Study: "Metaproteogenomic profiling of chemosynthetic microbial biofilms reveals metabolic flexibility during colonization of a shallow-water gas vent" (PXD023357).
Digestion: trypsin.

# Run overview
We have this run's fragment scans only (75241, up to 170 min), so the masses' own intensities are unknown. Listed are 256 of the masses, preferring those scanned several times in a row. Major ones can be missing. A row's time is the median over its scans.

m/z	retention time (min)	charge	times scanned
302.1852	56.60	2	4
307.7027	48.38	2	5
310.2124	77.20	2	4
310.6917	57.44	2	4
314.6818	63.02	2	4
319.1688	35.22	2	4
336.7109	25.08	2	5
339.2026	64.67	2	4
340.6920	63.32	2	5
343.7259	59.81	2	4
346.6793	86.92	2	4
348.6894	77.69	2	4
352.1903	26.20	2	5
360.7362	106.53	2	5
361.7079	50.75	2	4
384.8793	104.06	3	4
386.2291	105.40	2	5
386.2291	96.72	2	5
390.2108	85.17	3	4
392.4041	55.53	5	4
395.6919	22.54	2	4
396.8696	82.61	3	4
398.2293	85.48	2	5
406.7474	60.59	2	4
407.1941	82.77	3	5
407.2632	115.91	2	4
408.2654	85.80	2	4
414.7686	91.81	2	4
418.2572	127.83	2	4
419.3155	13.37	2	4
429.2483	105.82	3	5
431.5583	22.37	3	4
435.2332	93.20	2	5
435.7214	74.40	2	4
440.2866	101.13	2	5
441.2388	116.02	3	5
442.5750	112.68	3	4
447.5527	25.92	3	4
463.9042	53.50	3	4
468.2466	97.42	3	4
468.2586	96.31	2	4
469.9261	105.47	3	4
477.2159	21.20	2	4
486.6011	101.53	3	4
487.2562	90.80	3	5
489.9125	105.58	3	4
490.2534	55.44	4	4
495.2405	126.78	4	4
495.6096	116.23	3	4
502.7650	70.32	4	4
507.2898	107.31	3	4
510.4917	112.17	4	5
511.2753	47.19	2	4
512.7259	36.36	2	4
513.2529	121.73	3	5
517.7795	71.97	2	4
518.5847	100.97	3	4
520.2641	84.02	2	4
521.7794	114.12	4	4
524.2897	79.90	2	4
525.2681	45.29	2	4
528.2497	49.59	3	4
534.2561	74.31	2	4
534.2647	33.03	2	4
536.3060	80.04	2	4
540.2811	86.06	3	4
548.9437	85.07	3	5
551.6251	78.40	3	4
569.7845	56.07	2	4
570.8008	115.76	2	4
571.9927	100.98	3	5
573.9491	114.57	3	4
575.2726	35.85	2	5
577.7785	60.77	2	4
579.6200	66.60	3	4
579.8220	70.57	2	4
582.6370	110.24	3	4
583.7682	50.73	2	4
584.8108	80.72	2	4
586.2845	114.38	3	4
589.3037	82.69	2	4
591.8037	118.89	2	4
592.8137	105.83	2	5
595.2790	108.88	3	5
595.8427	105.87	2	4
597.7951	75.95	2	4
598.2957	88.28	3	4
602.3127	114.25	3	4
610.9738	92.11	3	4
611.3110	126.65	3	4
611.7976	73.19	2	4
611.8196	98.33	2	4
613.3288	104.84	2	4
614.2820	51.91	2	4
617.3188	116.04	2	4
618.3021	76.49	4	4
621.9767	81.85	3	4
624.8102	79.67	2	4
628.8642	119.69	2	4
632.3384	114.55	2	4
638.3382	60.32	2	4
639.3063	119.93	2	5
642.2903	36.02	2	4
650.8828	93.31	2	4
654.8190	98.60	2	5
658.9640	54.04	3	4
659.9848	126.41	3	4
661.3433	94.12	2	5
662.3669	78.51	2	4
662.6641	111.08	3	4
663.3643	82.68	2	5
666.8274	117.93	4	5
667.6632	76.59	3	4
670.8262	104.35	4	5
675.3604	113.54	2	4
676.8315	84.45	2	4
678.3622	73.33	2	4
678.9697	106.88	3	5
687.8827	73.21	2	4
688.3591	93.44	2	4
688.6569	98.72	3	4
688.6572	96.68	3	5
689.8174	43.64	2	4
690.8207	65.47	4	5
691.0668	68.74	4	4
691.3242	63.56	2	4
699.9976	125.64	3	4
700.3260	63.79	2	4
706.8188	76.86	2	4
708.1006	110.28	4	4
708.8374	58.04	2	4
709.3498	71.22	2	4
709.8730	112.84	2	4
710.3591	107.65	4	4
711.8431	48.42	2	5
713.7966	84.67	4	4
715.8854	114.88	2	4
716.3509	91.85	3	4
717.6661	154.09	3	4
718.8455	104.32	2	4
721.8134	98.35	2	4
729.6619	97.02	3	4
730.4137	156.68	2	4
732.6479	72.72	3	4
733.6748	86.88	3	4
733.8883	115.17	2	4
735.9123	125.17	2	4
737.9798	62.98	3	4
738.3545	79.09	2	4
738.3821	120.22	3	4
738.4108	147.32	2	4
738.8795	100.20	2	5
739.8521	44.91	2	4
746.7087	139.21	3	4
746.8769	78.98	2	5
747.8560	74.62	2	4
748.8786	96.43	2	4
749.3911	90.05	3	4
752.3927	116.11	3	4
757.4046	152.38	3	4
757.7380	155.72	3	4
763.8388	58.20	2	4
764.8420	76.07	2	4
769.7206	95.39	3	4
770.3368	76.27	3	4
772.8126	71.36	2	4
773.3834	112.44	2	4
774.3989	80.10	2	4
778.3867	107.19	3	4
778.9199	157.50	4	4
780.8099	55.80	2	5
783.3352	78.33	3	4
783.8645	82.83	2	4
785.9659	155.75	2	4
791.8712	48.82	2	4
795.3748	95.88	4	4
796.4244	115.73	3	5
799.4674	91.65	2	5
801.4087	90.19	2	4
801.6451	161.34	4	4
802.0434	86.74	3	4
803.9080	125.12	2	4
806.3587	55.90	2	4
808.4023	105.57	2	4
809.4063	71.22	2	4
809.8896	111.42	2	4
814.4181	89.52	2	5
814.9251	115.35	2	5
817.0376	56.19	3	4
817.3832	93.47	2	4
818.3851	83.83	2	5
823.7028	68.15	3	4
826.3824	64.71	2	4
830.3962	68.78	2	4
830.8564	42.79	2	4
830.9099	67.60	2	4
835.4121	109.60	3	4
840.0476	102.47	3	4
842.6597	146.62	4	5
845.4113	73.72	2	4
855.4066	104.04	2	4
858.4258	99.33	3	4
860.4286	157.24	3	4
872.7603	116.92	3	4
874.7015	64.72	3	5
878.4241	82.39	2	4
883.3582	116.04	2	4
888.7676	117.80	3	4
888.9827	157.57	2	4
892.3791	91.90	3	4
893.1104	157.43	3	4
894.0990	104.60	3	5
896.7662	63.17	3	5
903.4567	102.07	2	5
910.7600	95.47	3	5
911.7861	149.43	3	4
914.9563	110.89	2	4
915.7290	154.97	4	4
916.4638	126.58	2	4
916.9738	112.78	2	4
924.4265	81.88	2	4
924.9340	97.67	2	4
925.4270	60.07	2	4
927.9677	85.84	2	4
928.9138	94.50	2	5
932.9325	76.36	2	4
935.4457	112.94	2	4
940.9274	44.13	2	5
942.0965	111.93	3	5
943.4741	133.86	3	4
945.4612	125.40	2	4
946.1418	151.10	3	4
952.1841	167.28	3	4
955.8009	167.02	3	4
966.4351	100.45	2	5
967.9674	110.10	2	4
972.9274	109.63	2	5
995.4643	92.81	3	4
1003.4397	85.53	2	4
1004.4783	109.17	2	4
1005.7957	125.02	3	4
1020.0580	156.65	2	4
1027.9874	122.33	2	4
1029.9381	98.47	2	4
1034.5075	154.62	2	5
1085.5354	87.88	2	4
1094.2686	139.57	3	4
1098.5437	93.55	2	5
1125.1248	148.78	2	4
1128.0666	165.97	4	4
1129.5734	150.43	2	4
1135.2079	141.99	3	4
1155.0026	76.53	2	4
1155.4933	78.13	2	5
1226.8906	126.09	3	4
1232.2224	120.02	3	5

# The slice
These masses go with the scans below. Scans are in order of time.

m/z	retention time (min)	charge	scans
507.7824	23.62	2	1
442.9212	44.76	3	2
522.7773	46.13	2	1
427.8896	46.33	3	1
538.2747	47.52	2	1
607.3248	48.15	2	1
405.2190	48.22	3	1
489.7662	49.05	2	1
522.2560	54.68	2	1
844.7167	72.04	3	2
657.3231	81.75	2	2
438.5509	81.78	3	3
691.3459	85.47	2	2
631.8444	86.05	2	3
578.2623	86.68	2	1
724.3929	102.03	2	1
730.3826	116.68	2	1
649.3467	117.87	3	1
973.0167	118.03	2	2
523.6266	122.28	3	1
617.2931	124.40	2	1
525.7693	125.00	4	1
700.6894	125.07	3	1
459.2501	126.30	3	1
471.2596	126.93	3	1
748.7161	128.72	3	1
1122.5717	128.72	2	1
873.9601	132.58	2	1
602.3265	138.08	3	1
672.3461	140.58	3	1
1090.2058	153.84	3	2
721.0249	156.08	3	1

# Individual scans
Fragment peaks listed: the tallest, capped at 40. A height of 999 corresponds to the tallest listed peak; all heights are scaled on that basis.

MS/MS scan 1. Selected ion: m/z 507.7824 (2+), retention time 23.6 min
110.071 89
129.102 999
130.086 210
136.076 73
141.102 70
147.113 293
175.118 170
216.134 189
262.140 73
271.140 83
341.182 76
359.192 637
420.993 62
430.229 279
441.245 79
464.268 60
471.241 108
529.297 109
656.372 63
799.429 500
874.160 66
Ions assigned: y(1) 147.113, y(2) 262.140, y(3) 359.192, y(4) 430.229, y(5) 529.297, y(8) 799.429, y(9)++ 464.268, b(2) 216.134, b(7) 656.372, y(1)-H2O 129.102, y(1)-NH3 130.086, y(3)-H2O 341.182, internal GNV 271.140
Peptide: SKGNVVAPDK
Estimated confidence: very strong

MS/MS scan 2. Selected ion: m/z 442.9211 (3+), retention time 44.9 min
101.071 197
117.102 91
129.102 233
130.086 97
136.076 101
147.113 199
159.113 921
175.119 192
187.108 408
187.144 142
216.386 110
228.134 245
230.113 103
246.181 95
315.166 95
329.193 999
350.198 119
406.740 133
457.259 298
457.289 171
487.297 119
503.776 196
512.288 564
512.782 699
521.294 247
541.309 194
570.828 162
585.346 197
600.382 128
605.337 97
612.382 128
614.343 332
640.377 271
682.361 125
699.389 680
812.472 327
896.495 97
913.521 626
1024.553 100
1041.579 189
Ions assigned: y(1) 175.119, y(3) 329.193, y(4) 457.289, y(5) 585.346, y(6) 699.389, y(6)++ 350.198, y(7) 812.472, y(7)++ 406.740, y(8) 913.521, y(9) 1041.579, y(9)++ 521.294, y(10)++ 570.828, y(11)++ 614.343, b(2) 187.108, y(6)-NH3 682.361, y(8)-NH3 896.495, y(9)-NH3 1024.553, y(9)-H2O++ 512.288, y(9)-NH3++ 512.782, y(11)-H2O++ 605.337, a(2) 159.113, internal VQ 228.134, internal QT 230.113, internal SVQ 315.166, Imm-Q 101.071
Peptide: VSVQTLNQKPGR
Estimated confidence: very strong

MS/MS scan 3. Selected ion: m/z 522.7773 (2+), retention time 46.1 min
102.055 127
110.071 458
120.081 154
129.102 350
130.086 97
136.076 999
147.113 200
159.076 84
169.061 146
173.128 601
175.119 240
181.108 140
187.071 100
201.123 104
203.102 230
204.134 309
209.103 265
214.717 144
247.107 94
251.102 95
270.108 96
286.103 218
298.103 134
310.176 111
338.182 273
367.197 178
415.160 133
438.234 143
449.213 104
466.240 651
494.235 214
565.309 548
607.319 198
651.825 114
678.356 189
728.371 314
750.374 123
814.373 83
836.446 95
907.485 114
Ions assigned: y(1) 147.113, y(2) 204.134, y(3) 367.197, y(4) 438.234, y(8) 836.446, y(9) 907.485, b(2) 209.103, b(5) 494.235, b(6) 607.319, b(7) 678.356, y(1)-H2O 129.102, y(1)-NH3 130.086, a(2) 181.108, a(5) 466.240, internal AD-CO 159.076, internal AD 187.071, Imm-H 110.071, Imm-Y 136.076
Peptide: HADVAIAYGK
Estimated confidence: very strong

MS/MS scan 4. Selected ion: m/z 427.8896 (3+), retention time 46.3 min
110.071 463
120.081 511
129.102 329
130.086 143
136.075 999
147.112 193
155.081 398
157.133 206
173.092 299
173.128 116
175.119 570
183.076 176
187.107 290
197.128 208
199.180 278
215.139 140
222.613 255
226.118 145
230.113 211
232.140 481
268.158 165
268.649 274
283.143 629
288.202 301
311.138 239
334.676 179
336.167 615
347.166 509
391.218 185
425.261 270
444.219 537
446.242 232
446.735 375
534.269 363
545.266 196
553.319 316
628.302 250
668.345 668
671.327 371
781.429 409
Ions assigned: -
Peptide: unassigned

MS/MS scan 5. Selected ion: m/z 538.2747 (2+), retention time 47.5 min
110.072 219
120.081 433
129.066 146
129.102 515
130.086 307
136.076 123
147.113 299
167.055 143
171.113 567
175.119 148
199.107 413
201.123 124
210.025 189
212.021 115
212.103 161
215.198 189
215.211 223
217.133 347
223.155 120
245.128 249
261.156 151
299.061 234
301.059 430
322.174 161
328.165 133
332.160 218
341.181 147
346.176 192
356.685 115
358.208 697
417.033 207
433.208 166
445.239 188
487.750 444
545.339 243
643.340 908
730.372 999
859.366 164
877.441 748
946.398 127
Ions assigned: y(1) 147.113, y(2) 261.156, y(3) 358.208, y(4) 445.239, y(6) 643.340, y(6)++ 322.174, y(7) 730.372, y(8) 877.441, y(9)++ 487.750, b(2) 199.107, b(3) 346.176, b(4) 433.208, y(1)-H2O 129.102, y(1)-NH3 130.086, y(3)-NH3 341.181, y(7)-H2O++ 356.685, b(3)-H2O 328.165, a(2) 171.113, internal PN 212.103, internal PF-CO 217.133, internal PF 245.128, internal PFS 332.160, Imm-F 120.081
Peptide: TPFSPTSPNK
Estimated confidence: very strong

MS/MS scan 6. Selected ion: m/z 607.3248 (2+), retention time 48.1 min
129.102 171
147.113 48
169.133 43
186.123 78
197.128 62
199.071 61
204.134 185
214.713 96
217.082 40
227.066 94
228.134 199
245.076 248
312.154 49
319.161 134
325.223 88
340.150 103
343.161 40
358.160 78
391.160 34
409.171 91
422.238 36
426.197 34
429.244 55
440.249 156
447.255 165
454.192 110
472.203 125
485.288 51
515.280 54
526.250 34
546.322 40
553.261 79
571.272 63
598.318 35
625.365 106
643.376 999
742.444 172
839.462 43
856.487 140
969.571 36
Ions assigned: y(1) 147.113, y(2) 204.134, y(3) 319.161, y(4) 447.255, y(5) 546.322, y(6) 643.376, y(7) 742.444, y(8) 856.487, y(9) 969.571, y(9)++ 485.288, b(2) 245.076, b(3) 358.160, b(4) 472.203, b(5) 571.272, y(1)-H2O 129.102, y(2)-H2O 186.123, y(4)-H2O 429.244, y(6)-H2O 625.365, y(8)-NH3 839.462, b(2)-H2O 227.066, b(3)-H2O 340.150, b(4)-H2O 454.192, b(5)-H2O 553.261, a(2) 217.082, precursor-H2O++ 598.318, internal VP-CO 169.133, internal VP 197.128, internal LN 228.134, internal PVK 325.223, internal DLN 343.161, internal PVKD 440.249
Peptide: EDLNVPVKDGK
Estimated confidence: very strong

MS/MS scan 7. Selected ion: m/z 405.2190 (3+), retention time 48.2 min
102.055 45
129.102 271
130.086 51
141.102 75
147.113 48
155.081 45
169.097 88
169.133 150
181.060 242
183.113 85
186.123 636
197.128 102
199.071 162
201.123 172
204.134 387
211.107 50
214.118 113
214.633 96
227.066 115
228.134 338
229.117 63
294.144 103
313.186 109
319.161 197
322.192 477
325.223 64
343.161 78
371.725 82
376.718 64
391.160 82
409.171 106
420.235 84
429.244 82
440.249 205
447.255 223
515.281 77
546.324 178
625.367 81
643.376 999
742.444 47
The same neutral mass as scan 6, in a different charge state and at about the same time. Shared peaks include scan 6's y(1), y(2), y(3), y(4), y(5), y(6) and y(7).
Ions assigned: y(1) 147.113, y(2) 204.134, y(3) 319.161, y(4) 447.255, y(5) 546.324, y(6) 643.376, y(6)++ 322.192, y(7) 742.444, y(7)++ 371.725, y(1)-H2O 129.102, y(1)-NH3 130.086, y(2)-H2O 186.123, y(4)-H2O 429.244, y(6)-H2O 625.367, y(6)-H2O++ 313.186, y(8)-NH3++ 420.235, b(2)-H2O 227.066, a(1) 102.055, internal VP-CO 169.133, internal VP 197.128, internal DL-CO 201.123, internal NV 214.118, internal LN 228.134, internal DL 229.117, internal PVK 325.223, internal DLN 343.161, internal PVKD 440.249
Peptide: EDLNVPVKDGK
Estimated confidence: very strong

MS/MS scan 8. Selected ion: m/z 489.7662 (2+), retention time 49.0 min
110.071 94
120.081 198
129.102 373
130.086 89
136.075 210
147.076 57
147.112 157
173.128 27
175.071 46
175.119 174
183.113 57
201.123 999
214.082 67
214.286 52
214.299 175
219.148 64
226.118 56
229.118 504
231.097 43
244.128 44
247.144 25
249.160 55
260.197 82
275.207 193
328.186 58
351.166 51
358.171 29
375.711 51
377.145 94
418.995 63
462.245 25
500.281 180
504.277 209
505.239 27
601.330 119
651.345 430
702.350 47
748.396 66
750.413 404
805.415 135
Ions assigned: y(1) 147.112, y(2) 275.207, y(5) 504.277, y(6) 651.345, y(7) 750.413, y(7)++ 375.711, b(2) 229.118, b(3) 328.186, y(1)-H2O 129.102, y(1)-NH3 130.086, y(5)-NH3++ 244.128, a(2) 201.123, internal VF-CO 219.148, internal VF 247.144, internal GGDK 358.171, internal FGGD 377.145, Imm-F 120.081
Peptide: DIVFGGDKK
Estimated confidence: strong

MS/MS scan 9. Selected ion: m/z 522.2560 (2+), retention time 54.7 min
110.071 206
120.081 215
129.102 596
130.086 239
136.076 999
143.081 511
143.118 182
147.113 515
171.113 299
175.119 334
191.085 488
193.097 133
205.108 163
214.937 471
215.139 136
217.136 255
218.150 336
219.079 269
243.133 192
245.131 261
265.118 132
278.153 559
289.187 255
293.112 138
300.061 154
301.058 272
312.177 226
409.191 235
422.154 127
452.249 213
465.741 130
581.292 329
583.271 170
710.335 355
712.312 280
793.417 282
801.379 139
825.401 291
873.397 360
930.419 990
Ions assigned: y(1) 147.113, y(2) 218.150, y(3) 289.187, y(4) 452.249, y(5) 581.292, y(6) 710.335, y(7) 873.397, y(8) 930.419, b(2) 171.113, y(1)-H2O 129.102, y(1)-NH3 130.086, a(2) 143.118, internal AA 143.081, internal YE-CO 265.118, internal YE 293.112, internal YEE 422.154, Imm-Y 136.076
Peptide: LGYEEYAAK
Estimated confidence: very strong

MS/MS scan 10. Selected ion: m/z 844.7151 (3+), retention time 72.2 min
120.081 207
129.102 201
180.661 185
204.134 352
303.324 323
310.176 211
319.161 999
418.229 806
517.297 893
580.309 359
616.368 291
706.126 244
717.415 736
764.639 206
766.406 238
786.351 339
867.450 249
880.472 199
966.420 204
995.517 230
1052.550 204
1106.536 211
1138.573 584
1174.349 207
Ions assigned: y(2) 204.134, y(3) 319.161, y(4) 418.229, y(5) 517.297, y(6) 616.368, y(7) 717.415, y(8) 880.472, y(11) 1138.573, y(1)-H2O 129.102
Peptide: GKNNQNC[Carbamidomethyl]GEEEMSGNYTVVVDGK at M+3
Estimated confidence: moderate

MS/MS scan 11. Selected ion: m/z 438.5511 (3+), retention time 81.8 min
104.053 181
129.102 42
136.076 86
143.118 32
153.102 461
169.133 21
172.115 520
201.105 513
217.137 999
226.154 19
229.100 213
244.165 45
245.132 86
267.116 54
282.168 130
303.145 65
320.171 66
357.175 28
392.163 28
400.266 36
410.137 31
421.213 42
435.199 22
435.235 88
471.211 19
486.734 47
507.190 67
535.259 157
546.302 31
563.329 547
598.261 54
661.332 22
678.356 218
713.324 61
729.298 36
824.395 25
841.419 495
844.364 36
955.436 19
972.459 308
Ions assigned: y(2) 244.165, y(3) 400.266, y(4) 563.329, y(4)++ 282.168, y(5) 678.356, y(6) 841.419, y(6)++ 421.213, y(7) 972.459, y(7)++ 486.734, y(8)++ 535.259, y(8)+++ 357.175, b(2) 245.132, y(1)-H2O 129.102, y(2)-H2O 226.154, y(4)-NH3 546.302, y(5)-NH3 661.332, y(6)-NH3 824.395, y(7)-NH3 955.436, a(2) 217.137, internal PM-CO 201.105, internal PM 229.100, internal YR 320.171, internal PMY 392.163, internal MYD 410.137, internal DYR 435.199, internal PMYD 507.190, internal YDYR 598.261, Imm-M 104.053, Imm-Y 136.076
Peptide: MIPMYDYRPK
Estimated confidence: very strong

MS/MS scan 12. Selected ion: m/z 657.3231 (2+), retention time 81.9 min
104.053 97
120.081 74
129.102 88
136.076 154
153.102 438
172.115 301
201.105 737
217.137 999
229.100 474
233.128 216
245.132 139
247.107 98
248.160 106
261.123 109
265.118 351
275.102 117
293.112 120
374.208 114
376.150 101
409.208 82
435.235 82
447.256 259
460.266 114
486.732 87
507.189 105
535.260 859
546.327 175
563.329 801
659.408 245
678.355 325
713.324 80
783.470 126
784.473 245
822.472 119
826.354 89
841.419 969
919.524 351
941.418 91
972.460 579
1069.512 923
Same neutral mass as scan 11, at another charge and at about the same time. Shared peaks include that scan's b(2), y(4), y(5), y(6), y(7), y(7)++ and y(8)++.
Ions assigned: y(4) 563.329, y(5) 678.355, y(6) 841.419, y(7) 972.460, y(7)++ 486.732, y(8) 1069.512, y(8)++ 535.260, b(2) 245.132, y(1)-H2O 129.102, a(2) 217.137, internal PM-CO 201.105, internal PM 229.100, internal PMYD 507.189, internal PMYDYR 826.354, Imm-M 104.053, Imm-Y 136.076
Peptide: MIPMYDYRPK
Estimated confidence: very strong

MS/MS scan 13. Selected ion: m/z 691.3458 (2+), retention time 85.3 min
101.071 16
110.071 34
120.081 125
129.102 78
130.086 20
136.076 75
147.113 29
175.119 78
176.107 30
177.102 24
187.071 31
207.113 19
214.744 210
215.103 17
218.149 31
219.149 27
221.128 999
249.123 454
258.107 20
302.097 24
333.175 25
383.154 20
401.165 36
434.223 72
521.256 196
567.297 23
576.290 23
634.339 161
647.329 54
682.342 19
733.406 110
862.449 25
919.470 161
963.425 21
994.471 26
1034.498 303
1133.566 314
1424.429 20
Ions assigned: y(1) 147.113, y(2) 218.149, y(3) 333.175, y(4) 434.223, y(5) 521.256, y(6) 634.339, y(7) 733.406, y(8) 862.449, y(9) 919.470, y(10) 1034.498, y(11) 1133.566, b(2) 249.123, y(1)-H2O 129.102, y(1)-NH3 130.086, a(2) 221.128, precursor-H2O++ 682.342, internal GE 187.071, internal VD 215.103, internal DGE 302.097, internal VDGE 401.165, Imm-F 120.081
Peptide: TFVDGEVLSTDAK
Estimated confidence: very strong

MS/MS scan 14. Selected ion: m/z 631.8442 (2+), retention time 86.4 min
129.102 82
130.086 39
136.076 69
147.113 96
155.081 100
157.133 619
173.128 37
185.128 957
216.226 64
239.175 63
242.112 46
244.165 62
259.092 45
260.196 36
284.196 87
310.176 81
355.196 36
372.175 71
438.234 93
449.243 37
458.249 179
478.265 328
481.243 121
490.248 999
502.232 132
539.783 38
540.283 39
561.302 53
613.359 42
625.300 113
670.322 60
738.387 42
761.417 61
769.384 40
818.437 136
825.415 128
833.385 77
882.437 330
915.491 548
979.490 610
Ions assigned: y(1) 147.113, y(2) 310.176, y(4) 478.265, y(5) 625.300, y(6) 738.387, y(7) 825.415, y(8) 882.437, y(9) 979.490, y(9)++ 490.248, y(10)++ 539.783, b(2) 185.128, b(3) 284.196, y(1)-H2O 129.102, y(1)-NH3 130.086, y(5)-CH4SO 561.302, y(7)-CH4SO 761.417, y(8)-CH4SO 818.437, y(9)-CH4SO 915.491, y(9)-CH4SO++ 458.249, y(9)-H2O++ 481.243, a(2) 157.133, internal PG 155.081, internal PGS 242.112, internal PGSI 355.196, internal PGSIM[Oxidation] 502.232, Imm-Y 136.076, y(10)++ M+1 540.283
Peptide: AIVPGSIM[Oxidation]PAYK
Estimated confidence: very strong

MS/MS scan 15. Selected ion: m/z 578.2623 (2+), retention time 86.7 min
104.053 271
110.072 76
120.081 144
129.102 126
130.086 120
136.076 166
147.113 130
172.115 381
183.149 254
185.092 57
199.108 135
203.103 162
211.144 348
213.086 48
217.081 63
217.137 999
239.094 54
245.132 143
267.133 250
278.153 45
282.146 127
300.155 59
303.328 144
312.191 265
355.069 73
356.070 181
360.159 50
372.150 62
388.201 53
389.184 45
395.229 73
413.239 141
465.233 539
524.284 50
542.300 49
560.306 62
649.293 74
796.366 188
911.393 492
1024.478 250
Ions assigned: y(1) 147.113, y(2) 278.153, y(5) 649.293, y(6) 796.366, y(7) 911.393, y(8) 1024.478, b(2) 245.132, b(3) 360.159, y(1)-H2O 129.102, y(1)-NH3 130.086, y(3)-H2O 388.201, y(3)-NH3 389.184, a(2) 217.137, internal NEQ 372.150, Imm-M 104.053, Imm-F 120.081
Peptide: MLDFNEQMK
Estimated confidence: very strong

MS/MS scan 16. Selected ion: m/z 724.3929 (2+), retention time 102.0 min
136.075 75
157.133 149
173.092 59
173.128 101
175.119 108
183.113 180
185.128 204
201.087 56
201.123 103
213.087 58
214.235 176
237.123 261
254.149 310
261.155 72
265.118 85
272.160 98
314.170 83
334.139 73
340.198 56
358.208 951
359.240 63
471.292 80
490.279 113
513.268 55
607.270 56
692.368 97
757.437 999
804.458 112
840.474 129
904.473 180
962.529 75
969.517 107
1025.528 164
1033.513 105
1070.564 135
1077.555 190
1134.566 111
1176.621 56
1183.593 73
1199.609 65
Ions assigned: y(3) 261.155, y(4) 358.208, y(5) 471.292, y(8) 804.458, y(10) 962.529, y(11) 1077.555, y(12) 1176.621, b(2) 201.123, b(3) 272.160, y(4)-H2O 340.198, b(2)-H2O 183.113, b(3)-H2O 254.149, a(2) 173.128, Imm-Y 136.075
Peptide: VTAVDSAGLYIPGGK
Estimated confidence: very strong
Likely interfering peptide: IAETEM[Oxidation]PGLMALR [z=2] - y(1) 175.119, b(2) 185.128, b(3) 314.170, y(3) 359.240, y(4) 490.279, y(7) 757.437, y(8) 904.473, y(9) 1033.513, y(10) 1134.566

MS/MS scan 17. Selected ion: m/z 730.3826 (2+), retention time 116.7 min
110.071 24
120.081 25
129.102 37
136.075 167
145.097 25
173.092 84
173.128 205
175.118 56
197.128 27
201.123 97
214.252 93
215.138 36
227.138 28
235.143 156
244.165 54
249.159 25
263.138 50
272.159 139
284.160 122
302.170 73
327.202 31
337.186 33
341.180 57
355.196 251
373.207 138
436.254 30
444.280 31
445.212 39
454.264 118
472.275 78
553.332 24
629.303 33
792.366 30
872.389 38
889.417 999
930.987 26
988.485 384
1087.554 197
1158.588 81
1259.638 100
Ions assigned: y(1) 175.118, y(5) 629.303, y(6) 792.366, y(7) 889.417, y(7)++ 445.212, y(8) 988.485, y(9) 1087.554, y(10) 1158.588, y(11) 1259.638, b(2) 201.123, b(3) 302.170, b(4) 373.207, b(5) 472.275, y(7)-NH3 872.389, b(3)-H2O 284.160, b(4)-H2O 355.196, b(5)-H2O 454.264, b(6)-H2O 553.332, a(2) 173.128, a(5) 444.280, internal TA-CO 145.097, internal TA 173.092, internal VP 197.128, internal IT 215.138, internal TAV 272.159, Imm-Y 136.075
Peptide: SITAVVPYYGYAR
Estimated confidence: very strong

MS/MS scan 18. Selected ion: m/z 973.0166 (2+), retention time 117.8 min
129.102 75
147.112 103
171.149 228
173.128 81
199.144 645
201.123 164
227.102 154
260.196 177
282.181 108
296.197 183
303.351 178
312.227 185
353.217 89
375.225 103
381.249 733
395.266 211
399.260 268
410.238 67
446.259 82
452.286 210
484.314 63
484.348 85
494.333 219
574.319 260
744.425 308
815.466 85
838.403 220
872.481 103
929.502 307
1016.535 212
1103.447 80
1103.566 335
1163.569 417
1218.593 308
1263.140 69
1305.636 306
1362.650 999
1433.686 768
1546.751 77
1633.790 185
Ions assigned: y(1) 147.112, y(2) 260.196, y(3) 375.225, y(4) 446.259, y(5) 574.319, y(7) 744.425, y(8) 815.466, y(9) 872.481, y(12) 1103.566, y(13) 1218.593, y(14) 1305.636, y(15) 1362.650, y(16) 1433.686, y(17) 1546.751, y(18) 1633.790, b(2) 199.144, b(3) 312.227, b(4) 399.260, b(10) 929.502, b(11) 1016.535, y(1)-H2O 129.102, b(4)-H2O 381.249, b(5)-H2O 494.333, a(2) 171.149, internal LS-CO 173.128, internal LS 201.123
Peptide: VVLSIAGSDSSGGAGIQADLK
Estimated confidence: very strong

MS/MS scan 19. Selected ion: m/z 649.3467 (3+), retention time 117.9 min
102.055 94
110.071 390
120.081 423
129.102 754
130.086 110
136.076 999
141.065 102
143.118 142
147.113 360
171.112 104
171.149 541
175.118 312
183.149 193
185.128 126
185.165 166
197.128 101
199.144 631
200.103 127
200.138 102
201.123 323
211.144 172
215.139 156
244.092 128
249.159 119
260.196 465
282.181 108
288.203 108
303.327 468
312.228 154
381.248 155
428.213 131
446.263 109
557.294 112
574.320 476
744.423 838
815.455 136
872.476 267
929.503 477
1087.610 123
Ions assigned: y(1) 147.113, y(2) 260.196, y(4) 446.263, y(5) 574.320, y(7) 744.423, y(8) 815.455, y(9) 872.476, b(2) 199.144, b(3) 312.228, b(10) 929.503, y(1)-H2O 129.102, y(1)-NH3 130.086, y(5)-NH3 557.294, b(4)-H2O 381.248, a(2) 171.149, internal GI-CO 143.118, internal GI 171.112, internal IA 185.128, internal QA 200.103, internal LS 201.123, internal IQAD 428.213
Peptide: VVLSIAGSDSSGGAGIQADLK at M+1
Estimated confidence: very strong

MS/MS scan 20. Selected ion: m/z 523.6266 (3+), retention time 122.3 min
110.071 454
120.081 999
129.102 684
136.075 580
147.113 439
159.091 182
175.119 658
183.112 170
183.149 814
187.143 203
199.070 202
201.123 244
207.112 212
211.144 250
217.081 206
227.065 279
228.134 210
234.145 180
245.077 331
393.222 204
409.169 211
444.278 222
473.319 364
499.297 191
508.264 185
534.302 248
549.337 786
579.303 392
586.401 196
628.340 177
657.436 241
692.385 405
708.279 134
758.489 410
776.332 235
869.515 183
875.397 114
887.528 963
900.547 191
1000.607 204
Ions assigned: y(1) 175.119, y(4) 473.319, y(5) 586.401, y(6) 657.436, y(7) 758.489, y(8) 887.528, y(9) 1000.607, y(10)++ 549.337, b(2) 245.077, y(8)-H2O 869.515, b(2)-H2O 227.065, a(2) 217.081
Peptide: EDLNPIETALGLKR
Estimated confidence: very strong

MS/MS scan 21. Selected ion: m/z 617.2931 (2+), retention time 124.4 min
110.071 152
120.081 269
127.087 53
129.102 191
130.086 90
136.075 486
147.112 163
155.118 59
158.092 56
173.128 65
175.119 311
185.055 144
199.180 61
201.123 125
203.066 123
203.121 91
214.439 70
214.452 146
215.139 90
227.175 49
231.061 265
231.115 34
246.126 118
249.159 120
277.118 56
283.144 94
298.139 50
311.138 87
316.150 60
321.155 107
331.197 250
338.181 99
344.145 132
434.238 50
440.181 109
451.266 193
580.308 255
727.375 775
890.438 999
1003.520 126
Ions assigned: y(1) 175.119, y(2) 338.181, y(3) 451.266, y(4) 580.308, y(5) 727.375, y(6) 890.438, y(7) 1003.520, b(2) 231.061, b(3) 344.145, y(1)-NH3 158.092, y(2)-NH3 321.155, y(3)-NH3 434.238, a(2) 203.066, a(3) 316.150, internal FE 277.118, internal YF-CO 283.144, internal YF 311.138, internal YFE 440.181, Imm-F 120.081, Imm-Y 136.075
Peptide: DDIYFEIYR
Estimated confidence: very strong

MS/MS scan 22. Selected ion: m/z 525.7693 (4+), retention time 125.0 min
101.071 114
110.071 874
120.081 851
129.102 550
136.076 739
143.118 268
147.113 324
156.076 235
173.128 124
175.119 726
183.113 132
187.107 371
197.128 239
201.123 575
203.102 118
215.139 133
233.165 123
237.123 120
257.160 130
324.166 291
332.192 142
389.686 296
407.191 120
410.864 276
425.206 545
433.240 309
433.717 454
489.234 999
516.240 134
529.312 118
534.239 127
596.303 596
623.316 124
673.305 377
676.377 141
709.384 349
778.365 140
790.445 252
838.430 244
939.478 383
Ions assigned: y(1) 147.113, y(3) 332.192, y(4) 433.240, y(5) 596.303, y(6) 709.384, y(7) 838.430, y(8) 939.478, b(5) 534.239, b(6)++ 324.166, b(7) 778.365, b(7)++ 389.686, b(8)++ 425.206, b(9)++ 489.234, y(1)-H2O 129.102, y(2)-NH3 201.123, internal IT-H2O 197.128, internal IT 215.139, Imm-Q 101.071, Imm-H 110.071, Imm-Y 136.076
Peptide: HSTAHLMAQAITELYTNAK
Estimated confidence: very strong

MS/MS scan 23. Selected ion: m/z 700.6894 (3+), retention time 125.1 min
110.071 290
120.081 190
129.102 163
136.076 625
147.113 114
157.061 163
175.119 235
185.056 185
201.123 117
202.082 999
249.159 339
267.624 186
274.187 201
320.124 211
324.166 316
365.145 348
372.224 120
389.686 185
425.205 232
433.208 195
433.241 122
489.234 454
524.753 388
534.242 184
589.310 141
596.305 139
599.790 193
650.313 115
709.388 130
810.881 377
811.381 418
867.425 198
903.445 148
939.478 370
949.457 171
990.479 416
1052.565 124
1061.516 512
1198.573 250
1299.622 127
Same neutral mass as scan 22, in a different charge state and at about the same time. Shared peaks include that scan's b(7)++, b(8)++, b(9)++, y(1), y(4), y(5), y(6) and y(8).
Ions assigned: y(1) 147.113, y(4) 433.241, y(5) 596.305, y(6) 709.388, y(8) 939.478, y(9) 1052.565, b(5) 534.242, b(5)++ 267.624, b(6)++ 324.166, b(7)++ 389.686, b(8)++ 425.205, b(9)++ 489.234, b(10)++ 524.753, y(1)-H2O 129.102, y(2)-NH3 201.123, Imm-H 110.071, Imm-Y 136.076
Peptide: HSTAHLMAQAITELYTNAK
Estimated confidence: very strong
Likely interfering peptide: SNYISYATHASWQWEVR [z=3] - y(1) 175.119, b(2) 202.082, y(2) 274.187, b(3) 365.145, y(4) 589.310, y(6) 903.445, y(7) 990.479, y(8) 1061.516, y(9) 1198.573, y(10) 1299.622

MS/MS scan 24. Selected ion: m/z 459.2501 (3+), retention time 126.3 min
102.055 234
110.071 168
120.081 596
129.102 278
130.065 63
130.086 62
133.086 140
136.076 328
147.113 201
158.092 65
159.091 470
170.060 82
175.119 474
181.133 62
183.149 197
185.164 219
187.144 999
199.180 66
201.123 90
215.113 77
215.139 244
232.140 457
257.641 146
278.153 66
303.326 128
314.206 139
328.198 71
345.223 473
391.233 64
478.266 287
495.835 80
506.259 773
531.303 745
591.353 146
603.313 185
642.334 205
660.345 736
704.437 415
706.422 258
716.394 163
Ions assigned: y(1) 175.119, y(2) 232.140, y(3) 345.223, y(4) 531.303, y(5) 660.345, b(4) 506.259, b(5) 603.313, b(6) 716.394, y(1)-NH3 158.092, y(2)-NH3 215.113, y(3)-NH3 328.198, y(4)-NH3++ 257.641, y(5)-H2O 642.334, a(4) 478.266, Imm-E 102.055, Imm-Y 136.076, Imm-W 159.091
Peptide: KVDYPLEWLGR
Estimated confidence: very strong

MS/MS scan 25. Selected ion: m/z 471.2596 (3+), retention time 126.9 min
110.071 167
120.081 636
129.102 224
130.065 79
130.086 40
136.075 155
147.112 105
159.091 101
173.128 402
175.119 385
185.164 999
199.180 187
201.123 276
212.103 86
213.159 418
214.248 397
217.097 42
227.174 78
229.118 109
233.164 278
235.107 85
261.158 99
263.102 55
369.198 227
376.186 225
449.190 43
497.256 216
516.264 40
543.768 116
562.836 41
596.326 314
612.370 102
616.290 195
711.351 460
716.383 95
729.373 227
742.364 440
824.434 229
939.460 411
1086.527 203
Ions assigned: y(1) 175.119, y(3) 369.198, y(4) 497.256, y(5) 596.326, y(6) 711.351, y(7) 824.434, y(8) 939.460, y(9) 1086.527, y(9)++ 543.768, b(2) 213.159, a(2) 185.164, internal DI-CO 201.123, internal DI 229.118, internal IF-CO 233.164, internal FD-CO 235.107, internal IF 261.158, internal FD 263.102, internal IFD 376.186, Imm-H 110.071, Imm-F 120.081
Peptide: LVIFDIDVQGHR
Estimated confidence: very strong

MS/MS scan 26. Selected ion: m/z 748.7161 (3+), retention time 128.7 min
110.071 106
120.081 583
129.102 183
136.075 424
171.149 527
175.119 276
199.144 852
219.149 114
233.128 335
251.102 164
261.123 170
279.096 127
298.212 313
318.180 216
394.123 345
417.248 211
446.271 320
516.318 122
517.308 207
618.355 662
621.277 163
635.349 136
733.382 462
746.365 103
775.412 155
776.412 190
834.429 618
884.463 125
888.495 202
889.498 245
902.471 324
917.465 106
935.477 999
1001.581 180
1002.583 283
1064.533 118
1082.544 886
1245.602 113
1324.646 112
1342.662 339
Ions assigned: y(1) 175.119, y(4) 446.271, y(5) 517.308, y(6) 618.355, y(7) 733.382, y(8) 834.429, y(9) 935.477, y(10) 1082.544, y(11) 1245.602, y(12) 1342.662, b(2) 199.144, b(3) 298.212, b(5) 516.318, b(10) 902.471, y(9)-H2O 917.465, y(10)-H2O 1064.533, y(12)-H2O 1324.646, b(10)-H2O 884.463, a(2) 171.149, internal PY-CO 233.128, internal PY 261.123, internal VFA 318.180, internal VVFA 417.248, Imm-F 120.081, Imm-Y 136.075
Peptide: VVVFAGGTGNPYFTTDTAGTLR
Estimated confidence: very strong

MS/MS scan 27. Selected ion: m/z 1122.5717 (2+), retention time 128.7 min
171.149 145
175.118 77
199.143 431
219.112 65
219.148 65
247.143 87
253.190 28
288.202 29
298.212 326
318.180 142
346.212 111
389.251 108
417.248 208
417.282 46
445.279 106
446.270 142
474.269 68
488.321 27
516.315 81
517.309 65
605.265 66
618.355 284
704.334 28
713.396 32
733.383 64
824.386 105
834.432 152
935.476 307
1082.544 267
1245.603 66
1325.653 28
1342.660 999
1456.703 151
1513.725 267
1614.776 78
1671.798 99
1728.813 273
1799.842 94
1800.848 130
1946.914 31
Same neutral mass as scan 26, in a different charge state and at about the same time. The peaks in common include that scan's y(5), y(6), y(7), y(8), y(9), y(10), y(11) and y(12).
Ions assigned: y(1) 175.118, y(2) 288.202, y(3) 389.251, y(4) 446.270, y(5) 517.309, y(6) 618.355, y(7) 733.383, y(8) 834.432, y(9) 935.476, y(10) 1082.544, y(11) 1245.603, y(12) 1342.660, y(13) 1456.703, y(14) 1513.725, y(15) 1614.776, y(16) 1671.798, y(17) 1728.813, y(18) 1799.842, y(19) 1946.914, b(2) 199.143, b(3) 298.212, b(4) 445.279, b(5) 516.315, b(8)-H2O 713.396, a(2) 171.149, a(4) 417.282, a(5) 488.321, internal FA 219.112, internal VF-CO 219.148, internal VF 247.143, internal VFA 318.180, internal VVF 346.212, internal VVFA 417.248, y(18) M+1 1800.848
Peptide: VVVFAGGTGNPYFTTDTAGTLR
Estimated confidence: very strong

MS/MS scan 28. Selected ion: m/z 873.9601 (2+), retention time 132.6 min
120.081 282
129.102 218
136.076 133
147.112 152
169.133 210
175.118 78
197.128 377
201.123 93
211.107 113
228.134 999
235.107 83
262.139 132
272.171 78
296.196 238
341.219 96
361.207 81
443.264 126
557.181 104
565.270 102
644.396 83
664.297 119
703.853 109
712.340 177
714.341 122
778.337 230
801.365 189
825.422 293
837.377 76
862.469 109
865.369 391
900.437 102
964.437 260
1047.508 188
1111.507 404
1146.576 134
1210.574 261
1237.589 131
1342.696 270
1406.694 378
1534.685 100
Ions assigned: y(1) 147.112, y(6) 664.297, y(8) 778.337, y(9) 865.369, y(10) 964.437, y(11) 1111.507, y(12) 1210.574, y(14) 1406.694, y(14)++ 703.853, b(2) 228.134, b(3) 341.219, y(1)-H2O 129.102, y(8)-CH4SO 714.341, y(10)-CH4SO 900.437, y(11)-CH4SO 1047.508, y(12)-CH4SO 1146.576, y(14)-CH4SO 1342.696, b(2)-NH3 211.107, internal PV-CO 169.133, internal PV 197.128, internal PVV 296.196, internal PVVF 443.264, Imm-F 120.081
Peptide: LNIPVVFVSGGPM[Oxidation]ESGK
Estimated confidence: very strong

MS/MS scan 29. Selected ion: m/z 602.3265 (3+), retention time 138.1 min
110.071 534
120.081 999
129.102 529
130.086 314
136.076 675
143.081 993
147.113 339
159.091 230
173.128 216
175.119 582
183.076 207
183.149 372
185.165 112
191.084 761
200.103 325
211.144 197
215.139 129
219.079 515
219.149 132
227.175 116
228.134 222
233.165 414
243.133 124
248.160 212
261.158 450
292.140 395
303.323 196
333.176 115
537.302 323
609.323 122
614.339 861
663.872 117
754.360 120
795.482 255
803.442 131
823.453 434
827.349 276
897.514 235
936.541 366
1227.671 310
Ions assigned: y(1) 147.113, y(3) 333.176, y(5) 609.323, y(7) 823.453, y(8) 936.541, y(9)++ 537.302, y(11) 1227.671, y(11)++ 614.339, y(12)++ 663.872, b(2) 219.079, y(1)-H2O 129.102, y(1)-NH3 130.086, a(2) 191.084, internal IT 215.139, internal LF-CO 233.165, internal LF 261.158, internal PGH 292.140, Imm-H 110.071, Imm-F 120.081, Imm-Y 136.076
Peptide: SMLFVPGHITLYLGEK
Estimated confidence: very strong

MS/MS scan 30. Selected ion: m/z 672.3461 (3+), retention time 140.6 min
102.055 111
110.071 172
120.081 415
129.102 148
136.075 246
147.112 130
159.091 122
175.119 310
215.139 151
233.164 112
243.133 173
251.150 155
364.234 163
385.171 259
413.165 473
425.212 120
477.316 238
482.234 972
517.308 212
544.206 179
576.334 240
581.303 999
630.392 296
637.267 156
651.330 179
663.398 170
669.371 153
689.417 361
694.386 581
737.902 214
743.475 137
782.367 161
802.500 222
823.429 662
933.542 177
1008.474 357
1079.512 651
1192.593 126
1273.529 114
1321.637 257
Ions assigned: y(1) 175.119, y(3) 425.212, y(4) 482.234, y(5) 581.303, y(6) 694.386, y(7) 823.429, b(2) 251.150, b(3) 364.234, b(4) 477.316, b(5) 663.398, b(8) 1008.474, b(9) 1079.512, b(10) 1192.593, b(11) 1321.637, internal LE-CO 215.139, internal LE 243.133, Imm-E 102.055, Imm-H 110.071, Imm-Y 136.075, Imm-W 159.091
Peptide: HIILWDDDALEIVGSYR
Estimated confidence: very strong

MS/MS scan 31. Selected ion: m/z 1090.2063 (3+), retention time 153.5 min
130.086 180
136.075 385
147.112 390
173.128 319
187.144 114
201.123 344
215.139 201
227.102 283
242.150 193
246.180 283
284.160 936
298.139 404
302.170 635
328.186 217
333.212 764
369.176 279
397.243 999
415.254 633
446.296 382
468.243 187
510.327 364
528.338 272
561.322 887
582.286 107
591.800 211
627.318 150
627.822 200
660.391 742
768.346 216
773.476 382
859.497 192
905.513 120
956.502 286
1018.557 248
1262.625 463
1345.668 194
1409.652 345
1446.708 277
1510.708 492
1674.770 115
Ions assigned: y(1) 147.112, y(2) 246.180, b(2) 201.123, b(3) 302.170, b(4) 415.254, b(5) 528.338, b(9) 956.502, y(1)-NH3 130.086, b(3)-H2O 284.160, b(4)-H2O 397.243, b(5)-H2O 510.327, a(2) 173.128, internal AAV 242.150, internal PEA 298.139, internal VID 328.186, internal PEAA 369.176, internal PEAAV 468.243
Peptide: SLTILQDANPEAAVATFTM[Oxidation]DEN[Deamidated]TVIDLMVK at M+1
Estimated confidence: weak

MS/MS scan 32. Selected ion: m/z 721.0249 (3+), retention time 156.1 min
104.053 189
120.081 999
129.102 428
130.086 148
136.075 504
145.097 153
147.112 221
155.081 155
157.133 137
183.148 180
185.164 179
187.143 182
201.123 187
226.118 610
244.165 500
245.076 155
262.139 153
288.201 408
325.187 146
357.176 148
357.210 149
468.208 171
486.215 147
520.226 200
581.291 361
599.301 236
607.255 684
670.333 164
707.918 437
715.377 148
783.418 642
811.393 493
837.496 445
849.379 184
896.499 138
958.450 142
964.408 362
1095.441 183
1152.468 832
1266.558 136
Ions assigned: y(1) 147.112, y(2) 262.139, y(4) 520.226, y(5) 607.255, y(7) 849.379, y(8) 964.408, y(9) 1095.441, y(10) 1152.468, b(4) 486.215, b(5) 599.301, b(7) 783.418, b(8) 896.499, y(1)-H2O 129.102, y(1)-NH3 130.086, b(4)-H2O 468.208, b(5)-H2O 581.291, internal LS 201.123, internal DE 245.076, internal LQD 357.176, Imm-M 104.053
Peptide: ELQDIIAILGMDELSEEDK
Estimated confidence: very strong

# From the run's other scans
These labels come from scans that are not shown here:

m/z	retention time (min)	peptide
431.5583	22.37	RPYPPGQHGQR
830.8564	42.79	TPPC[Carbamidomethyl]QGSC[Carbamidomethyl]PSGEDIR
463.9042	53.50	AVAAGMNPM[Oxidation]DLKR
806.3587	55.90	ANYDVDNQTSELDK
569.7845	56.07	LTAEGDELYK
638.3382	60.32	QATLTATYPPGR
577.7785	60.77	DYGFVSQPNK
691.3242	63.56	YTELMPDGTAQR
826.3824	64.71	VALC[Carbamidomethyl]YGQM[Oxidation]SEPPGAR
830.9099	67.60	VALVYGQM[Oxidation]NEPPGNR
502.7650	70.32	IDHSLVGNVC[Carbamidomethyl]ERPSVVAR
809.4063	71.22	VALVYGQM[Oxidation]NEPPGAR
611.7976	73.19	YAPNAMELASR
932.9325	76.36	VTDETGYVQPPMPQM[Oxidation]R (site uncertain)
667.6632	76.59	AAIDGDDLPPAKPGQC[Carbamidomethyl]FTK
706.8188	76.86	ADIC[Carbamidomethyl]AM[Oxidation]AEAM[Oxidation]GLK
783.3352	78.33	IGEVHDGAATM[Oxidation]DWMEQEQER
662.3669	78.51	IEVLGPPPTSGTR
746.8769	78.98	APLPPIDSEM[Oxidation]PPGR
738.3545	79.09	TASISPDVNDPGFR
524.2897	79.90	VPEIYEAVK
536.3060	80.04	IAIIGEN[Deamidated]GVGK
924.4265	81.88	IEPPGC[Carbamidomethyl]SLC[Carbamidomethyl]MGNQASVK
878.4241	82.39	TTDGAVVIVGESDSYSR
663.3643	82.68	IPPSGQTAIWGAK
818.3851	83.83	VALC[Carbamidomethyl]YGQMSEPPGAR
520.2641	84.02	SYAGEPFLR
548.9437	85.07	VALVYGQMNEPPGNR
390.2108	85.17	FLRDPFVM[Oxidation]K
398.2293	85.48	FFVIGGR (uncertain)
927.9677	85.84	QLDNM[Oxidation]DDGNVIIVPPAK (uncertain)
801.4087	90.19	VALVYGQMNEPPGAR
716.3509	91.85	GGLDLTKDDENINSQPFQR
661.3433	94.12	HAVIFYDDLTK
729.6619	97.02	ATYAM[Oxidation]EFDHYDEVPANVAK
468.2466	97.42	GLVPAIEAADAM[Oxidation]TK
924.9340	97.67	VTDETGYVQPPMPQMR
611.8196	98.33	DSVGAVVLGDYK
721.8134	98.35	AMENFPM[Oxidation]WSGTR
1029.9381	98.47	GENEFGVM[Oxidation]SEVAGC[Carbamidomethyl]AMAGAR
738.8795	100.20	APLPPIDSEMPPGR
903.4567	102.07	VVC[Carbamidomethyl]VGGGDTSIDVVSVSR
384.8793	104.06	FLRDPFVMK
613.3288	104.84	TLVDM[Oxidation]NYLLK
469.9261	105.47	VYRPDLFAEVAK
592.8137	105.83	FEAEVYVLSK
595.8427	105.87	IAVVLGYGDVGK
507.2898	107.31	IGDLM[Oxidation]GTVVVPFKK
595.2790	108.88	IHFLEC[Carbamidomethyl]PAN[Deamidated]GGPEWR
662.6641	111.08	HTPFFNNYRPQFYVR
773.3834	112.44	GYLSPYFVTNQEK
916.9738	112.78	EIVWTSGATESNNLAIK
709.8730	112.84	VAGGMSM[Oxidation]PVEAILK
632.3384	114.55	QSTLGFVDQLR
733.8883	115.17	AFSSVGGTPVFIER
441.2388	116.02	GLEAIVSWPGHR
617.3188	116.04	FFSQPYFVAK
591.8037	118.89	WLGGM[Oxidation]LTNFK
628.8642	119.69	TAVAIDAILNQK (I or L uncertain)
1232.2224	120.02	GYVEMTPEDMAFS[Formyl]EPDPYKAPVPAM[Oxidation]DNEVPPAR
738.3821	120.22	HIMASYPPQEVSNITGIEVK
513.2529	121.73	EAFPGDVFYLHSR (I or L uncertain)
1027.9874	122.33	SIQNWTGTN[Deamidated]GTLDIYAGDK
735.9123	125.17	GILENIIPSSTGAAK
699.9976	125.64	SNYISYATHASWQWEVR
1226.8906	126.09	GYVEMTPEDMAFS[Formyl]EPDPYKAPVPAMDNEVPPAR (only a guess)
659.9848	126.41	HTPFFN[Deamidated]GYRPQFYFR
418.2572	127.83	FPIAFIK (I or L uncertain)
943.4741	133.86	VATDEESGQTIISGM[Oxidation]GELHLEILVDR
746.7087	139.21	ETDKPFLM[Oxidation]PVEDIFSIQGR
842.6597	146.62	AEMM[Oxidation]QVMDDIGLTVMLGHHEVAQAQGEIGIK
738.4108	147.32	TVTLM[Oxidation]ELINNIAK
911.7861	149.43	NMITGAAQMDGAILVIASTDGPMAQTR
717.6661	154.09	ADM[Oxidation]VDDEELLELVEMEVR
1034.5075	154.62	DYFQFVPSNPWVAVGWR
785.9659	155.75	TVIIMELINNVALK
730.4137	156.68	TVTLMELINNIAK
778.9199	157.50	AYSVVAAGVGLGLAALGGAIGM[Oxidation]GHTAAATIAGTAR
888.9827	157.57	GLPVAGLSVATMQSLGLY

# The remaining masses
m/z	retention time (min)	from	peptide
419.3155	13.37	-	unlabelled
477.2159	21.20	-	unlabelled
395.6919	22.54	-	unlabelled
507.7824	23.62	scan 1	SKGNVVAPDK
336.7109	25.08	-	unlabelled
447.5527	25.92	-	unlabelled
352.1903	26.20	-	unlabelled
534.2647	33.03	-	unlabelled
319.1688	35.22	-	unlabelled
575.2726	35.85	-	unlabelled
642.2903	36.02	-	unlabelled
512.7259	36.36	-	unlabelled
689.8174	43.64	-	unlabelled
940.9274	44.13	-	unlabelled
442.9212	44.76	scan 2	VSVQTLNQKPGR
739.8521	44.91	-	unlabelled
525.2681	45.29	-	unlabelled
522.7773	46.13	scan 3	HADVAIAYGK
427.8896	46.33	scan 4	unlabelled
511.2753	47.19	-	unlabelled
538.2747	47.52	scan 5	TPFSPTSPNK
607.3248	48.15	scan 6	EDLNVPVKDGK
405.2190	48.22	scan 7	EDLNVPVKDGK
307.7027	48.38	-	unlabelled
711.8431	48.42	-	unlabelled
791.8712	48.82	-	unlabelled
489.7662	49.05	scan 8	DIVFGGDKK
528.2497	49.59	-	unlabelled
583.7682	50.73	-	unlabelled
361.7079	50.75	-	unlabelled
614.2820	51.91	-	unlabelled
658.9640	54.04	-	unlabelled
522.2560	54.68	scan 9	LGYEEYAAK
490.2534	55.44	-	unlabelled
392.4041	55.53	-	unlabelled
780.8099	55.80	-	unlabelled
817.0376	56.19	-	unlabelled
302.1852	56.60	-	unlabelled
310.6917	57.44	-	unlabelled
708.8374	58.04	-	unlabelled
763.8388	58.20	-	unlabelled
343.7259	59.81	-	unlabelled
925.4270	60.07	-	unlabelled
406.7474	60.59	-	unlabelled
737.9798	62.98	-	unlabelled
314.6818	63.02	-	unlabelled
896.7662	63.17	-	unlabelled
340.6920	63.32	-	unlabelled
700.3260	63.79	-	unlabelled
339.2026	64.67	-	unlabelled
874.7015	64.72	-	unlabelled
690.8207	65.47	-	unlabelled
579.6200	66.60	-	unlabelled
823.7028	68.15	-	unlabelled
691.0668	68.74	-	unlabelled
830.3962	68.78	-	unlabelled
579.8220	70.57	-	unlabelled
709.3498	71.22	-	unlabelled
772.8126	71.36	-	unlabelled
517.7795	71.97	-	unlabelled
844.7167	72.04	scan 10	GKNNQNC[Carbamidomethyl]GEEEMSGNYTVVVDGK at M+3 (uncertain)
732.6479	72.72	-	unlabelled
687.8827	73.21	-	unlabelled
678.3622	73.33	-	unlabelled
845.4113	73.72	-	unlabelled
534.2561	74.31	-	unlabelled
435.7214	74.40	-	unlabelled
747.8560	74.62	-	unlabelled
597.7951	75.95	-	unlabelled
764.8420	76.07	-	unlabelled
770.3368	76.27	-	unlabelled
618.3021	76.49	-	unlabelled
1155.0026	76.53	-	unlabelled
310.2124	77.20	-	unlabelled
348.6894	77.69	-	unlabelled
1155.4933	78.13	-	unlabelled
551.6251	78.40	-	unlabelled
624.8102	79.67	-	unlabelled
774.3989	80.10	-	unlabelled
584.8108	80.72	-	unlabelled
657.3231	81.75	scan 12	MIPMYDYRPK
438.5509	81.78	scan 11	MIPMYDYRPK
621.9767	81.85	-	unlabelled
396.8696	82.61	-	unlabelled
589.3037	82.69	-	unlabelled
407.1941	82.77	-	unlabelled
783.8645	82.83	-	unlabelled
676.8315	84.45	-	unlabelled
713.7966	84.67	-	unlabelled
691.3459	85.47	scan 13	TFVDGEVLSTDAK
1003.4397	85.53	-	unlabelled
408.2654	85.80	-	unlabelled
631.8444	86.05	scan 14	AIVPGSIM[Oxidation]PAYK
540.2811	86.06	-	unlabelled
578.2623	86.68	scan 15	MLDFNEQMK
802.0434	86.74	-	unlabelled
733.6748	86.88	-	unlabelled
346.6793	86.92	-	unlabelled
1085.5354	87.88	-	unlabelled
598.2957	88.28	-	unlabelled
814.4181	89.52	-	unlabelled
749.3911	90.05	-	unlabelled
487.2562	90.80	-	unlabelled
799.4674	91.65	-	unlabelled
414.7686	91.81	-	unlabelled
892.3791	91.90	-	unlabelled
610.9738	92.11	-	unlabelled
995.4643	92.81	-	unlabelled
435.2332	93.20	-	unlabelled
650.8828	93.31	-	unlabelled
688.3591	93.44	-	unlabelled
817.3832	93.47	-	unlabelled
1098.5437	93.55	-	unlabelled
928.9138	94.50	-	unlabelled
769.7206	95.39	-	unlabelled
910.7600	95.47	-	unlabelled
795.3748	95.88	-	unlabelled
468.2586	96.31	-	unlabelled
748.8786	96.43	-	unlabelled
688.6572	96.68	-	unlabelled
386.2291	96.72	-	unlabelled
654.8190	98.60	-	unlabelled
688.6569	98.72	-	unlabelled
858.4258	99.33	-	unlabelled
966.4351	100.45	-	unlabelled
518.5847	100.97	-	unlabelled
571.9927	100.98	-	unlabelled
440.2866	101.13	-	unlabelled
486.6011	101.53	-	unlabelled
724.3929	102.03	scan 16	VTAVDSAGLYIPGGK
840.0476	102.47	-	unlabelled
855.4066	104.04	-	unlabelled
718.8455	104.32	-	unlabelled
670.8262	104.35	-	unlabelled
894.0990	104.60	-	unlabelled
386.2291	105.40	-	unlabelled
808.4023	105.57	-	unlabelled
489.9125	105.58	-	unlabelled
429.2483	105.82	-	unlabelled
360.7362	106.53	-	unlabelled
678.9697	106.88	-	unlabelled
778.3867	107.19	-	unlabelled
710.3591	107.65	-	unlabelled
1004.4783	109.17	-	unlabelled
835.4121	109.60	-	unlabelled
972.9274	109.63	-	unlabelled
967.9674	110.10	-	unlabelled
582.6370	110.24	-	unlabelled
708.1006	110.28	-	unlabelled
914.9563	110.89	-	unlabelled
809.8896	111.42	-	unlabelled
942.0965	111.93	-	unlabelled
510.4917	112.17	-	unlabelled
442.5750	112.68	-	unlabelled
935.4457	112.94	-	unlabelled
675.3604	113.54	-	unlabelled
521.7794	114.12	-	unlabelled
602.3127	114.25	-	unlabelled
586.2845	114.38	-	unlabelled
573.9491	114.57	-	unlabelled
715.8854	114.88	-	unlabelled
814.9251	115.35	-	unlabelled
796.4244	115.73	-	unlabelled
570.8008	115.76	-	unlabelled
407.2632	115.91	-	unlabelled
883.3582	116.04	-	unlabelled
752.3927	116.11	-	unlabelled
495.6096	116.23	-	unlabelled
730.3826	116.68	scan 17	SITAVVPYYGYAR
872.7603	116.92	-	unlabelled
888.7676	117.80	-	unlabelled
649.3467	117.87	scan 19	VVLSIAGSDSSGGAGIQADLK at M+1
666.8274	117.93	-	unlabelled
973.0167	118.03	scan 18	VVLSIAGSDSSGGAGIQADLK
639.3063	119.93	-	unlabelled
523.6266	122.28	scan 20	EDLNPIETALGLKR
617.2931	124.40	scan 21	DDIYFEIYR
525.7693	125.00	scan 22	HSTAHLMAQAITELYTNAK
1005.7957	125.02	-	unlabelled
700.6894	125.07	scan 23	HSTAHLMAQAITELYTNAK
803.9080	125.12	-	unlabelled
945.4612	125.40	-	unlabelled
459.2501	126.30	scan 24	KVDYPLEWLGR
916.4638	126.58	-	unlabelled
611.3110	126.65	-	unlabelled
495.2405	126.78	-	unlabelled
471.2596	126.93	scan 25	LVIFDIDVQGHR
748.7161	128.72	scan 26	VVVFAGGTGNPYFTTDTAGTLR
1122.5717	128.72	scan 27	VVVFAGGTGNPYFTTDTAGTLR
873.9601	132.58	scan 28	LNIPVVFVSGGPM[Oxidation]ESGK
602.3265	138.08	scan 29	SMLFVPGHITLYLGEK
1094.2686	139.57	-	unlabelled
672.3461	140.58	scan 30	HIILWDDDALEIVGSYR
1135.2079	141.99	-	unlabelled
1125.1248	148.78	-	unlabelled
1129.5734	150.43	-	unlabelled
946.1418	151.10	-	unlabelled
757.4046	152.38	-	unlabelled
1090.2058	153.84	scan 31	SLTILQDANPEAAVATFTM[Oxidation]DEN[Deamidated]TVIDLMVK at M+1 (uncertain)
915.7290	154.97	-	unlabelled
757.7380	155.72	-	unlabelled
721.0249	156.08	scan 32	ELQDIIAILGMDELSEEDK
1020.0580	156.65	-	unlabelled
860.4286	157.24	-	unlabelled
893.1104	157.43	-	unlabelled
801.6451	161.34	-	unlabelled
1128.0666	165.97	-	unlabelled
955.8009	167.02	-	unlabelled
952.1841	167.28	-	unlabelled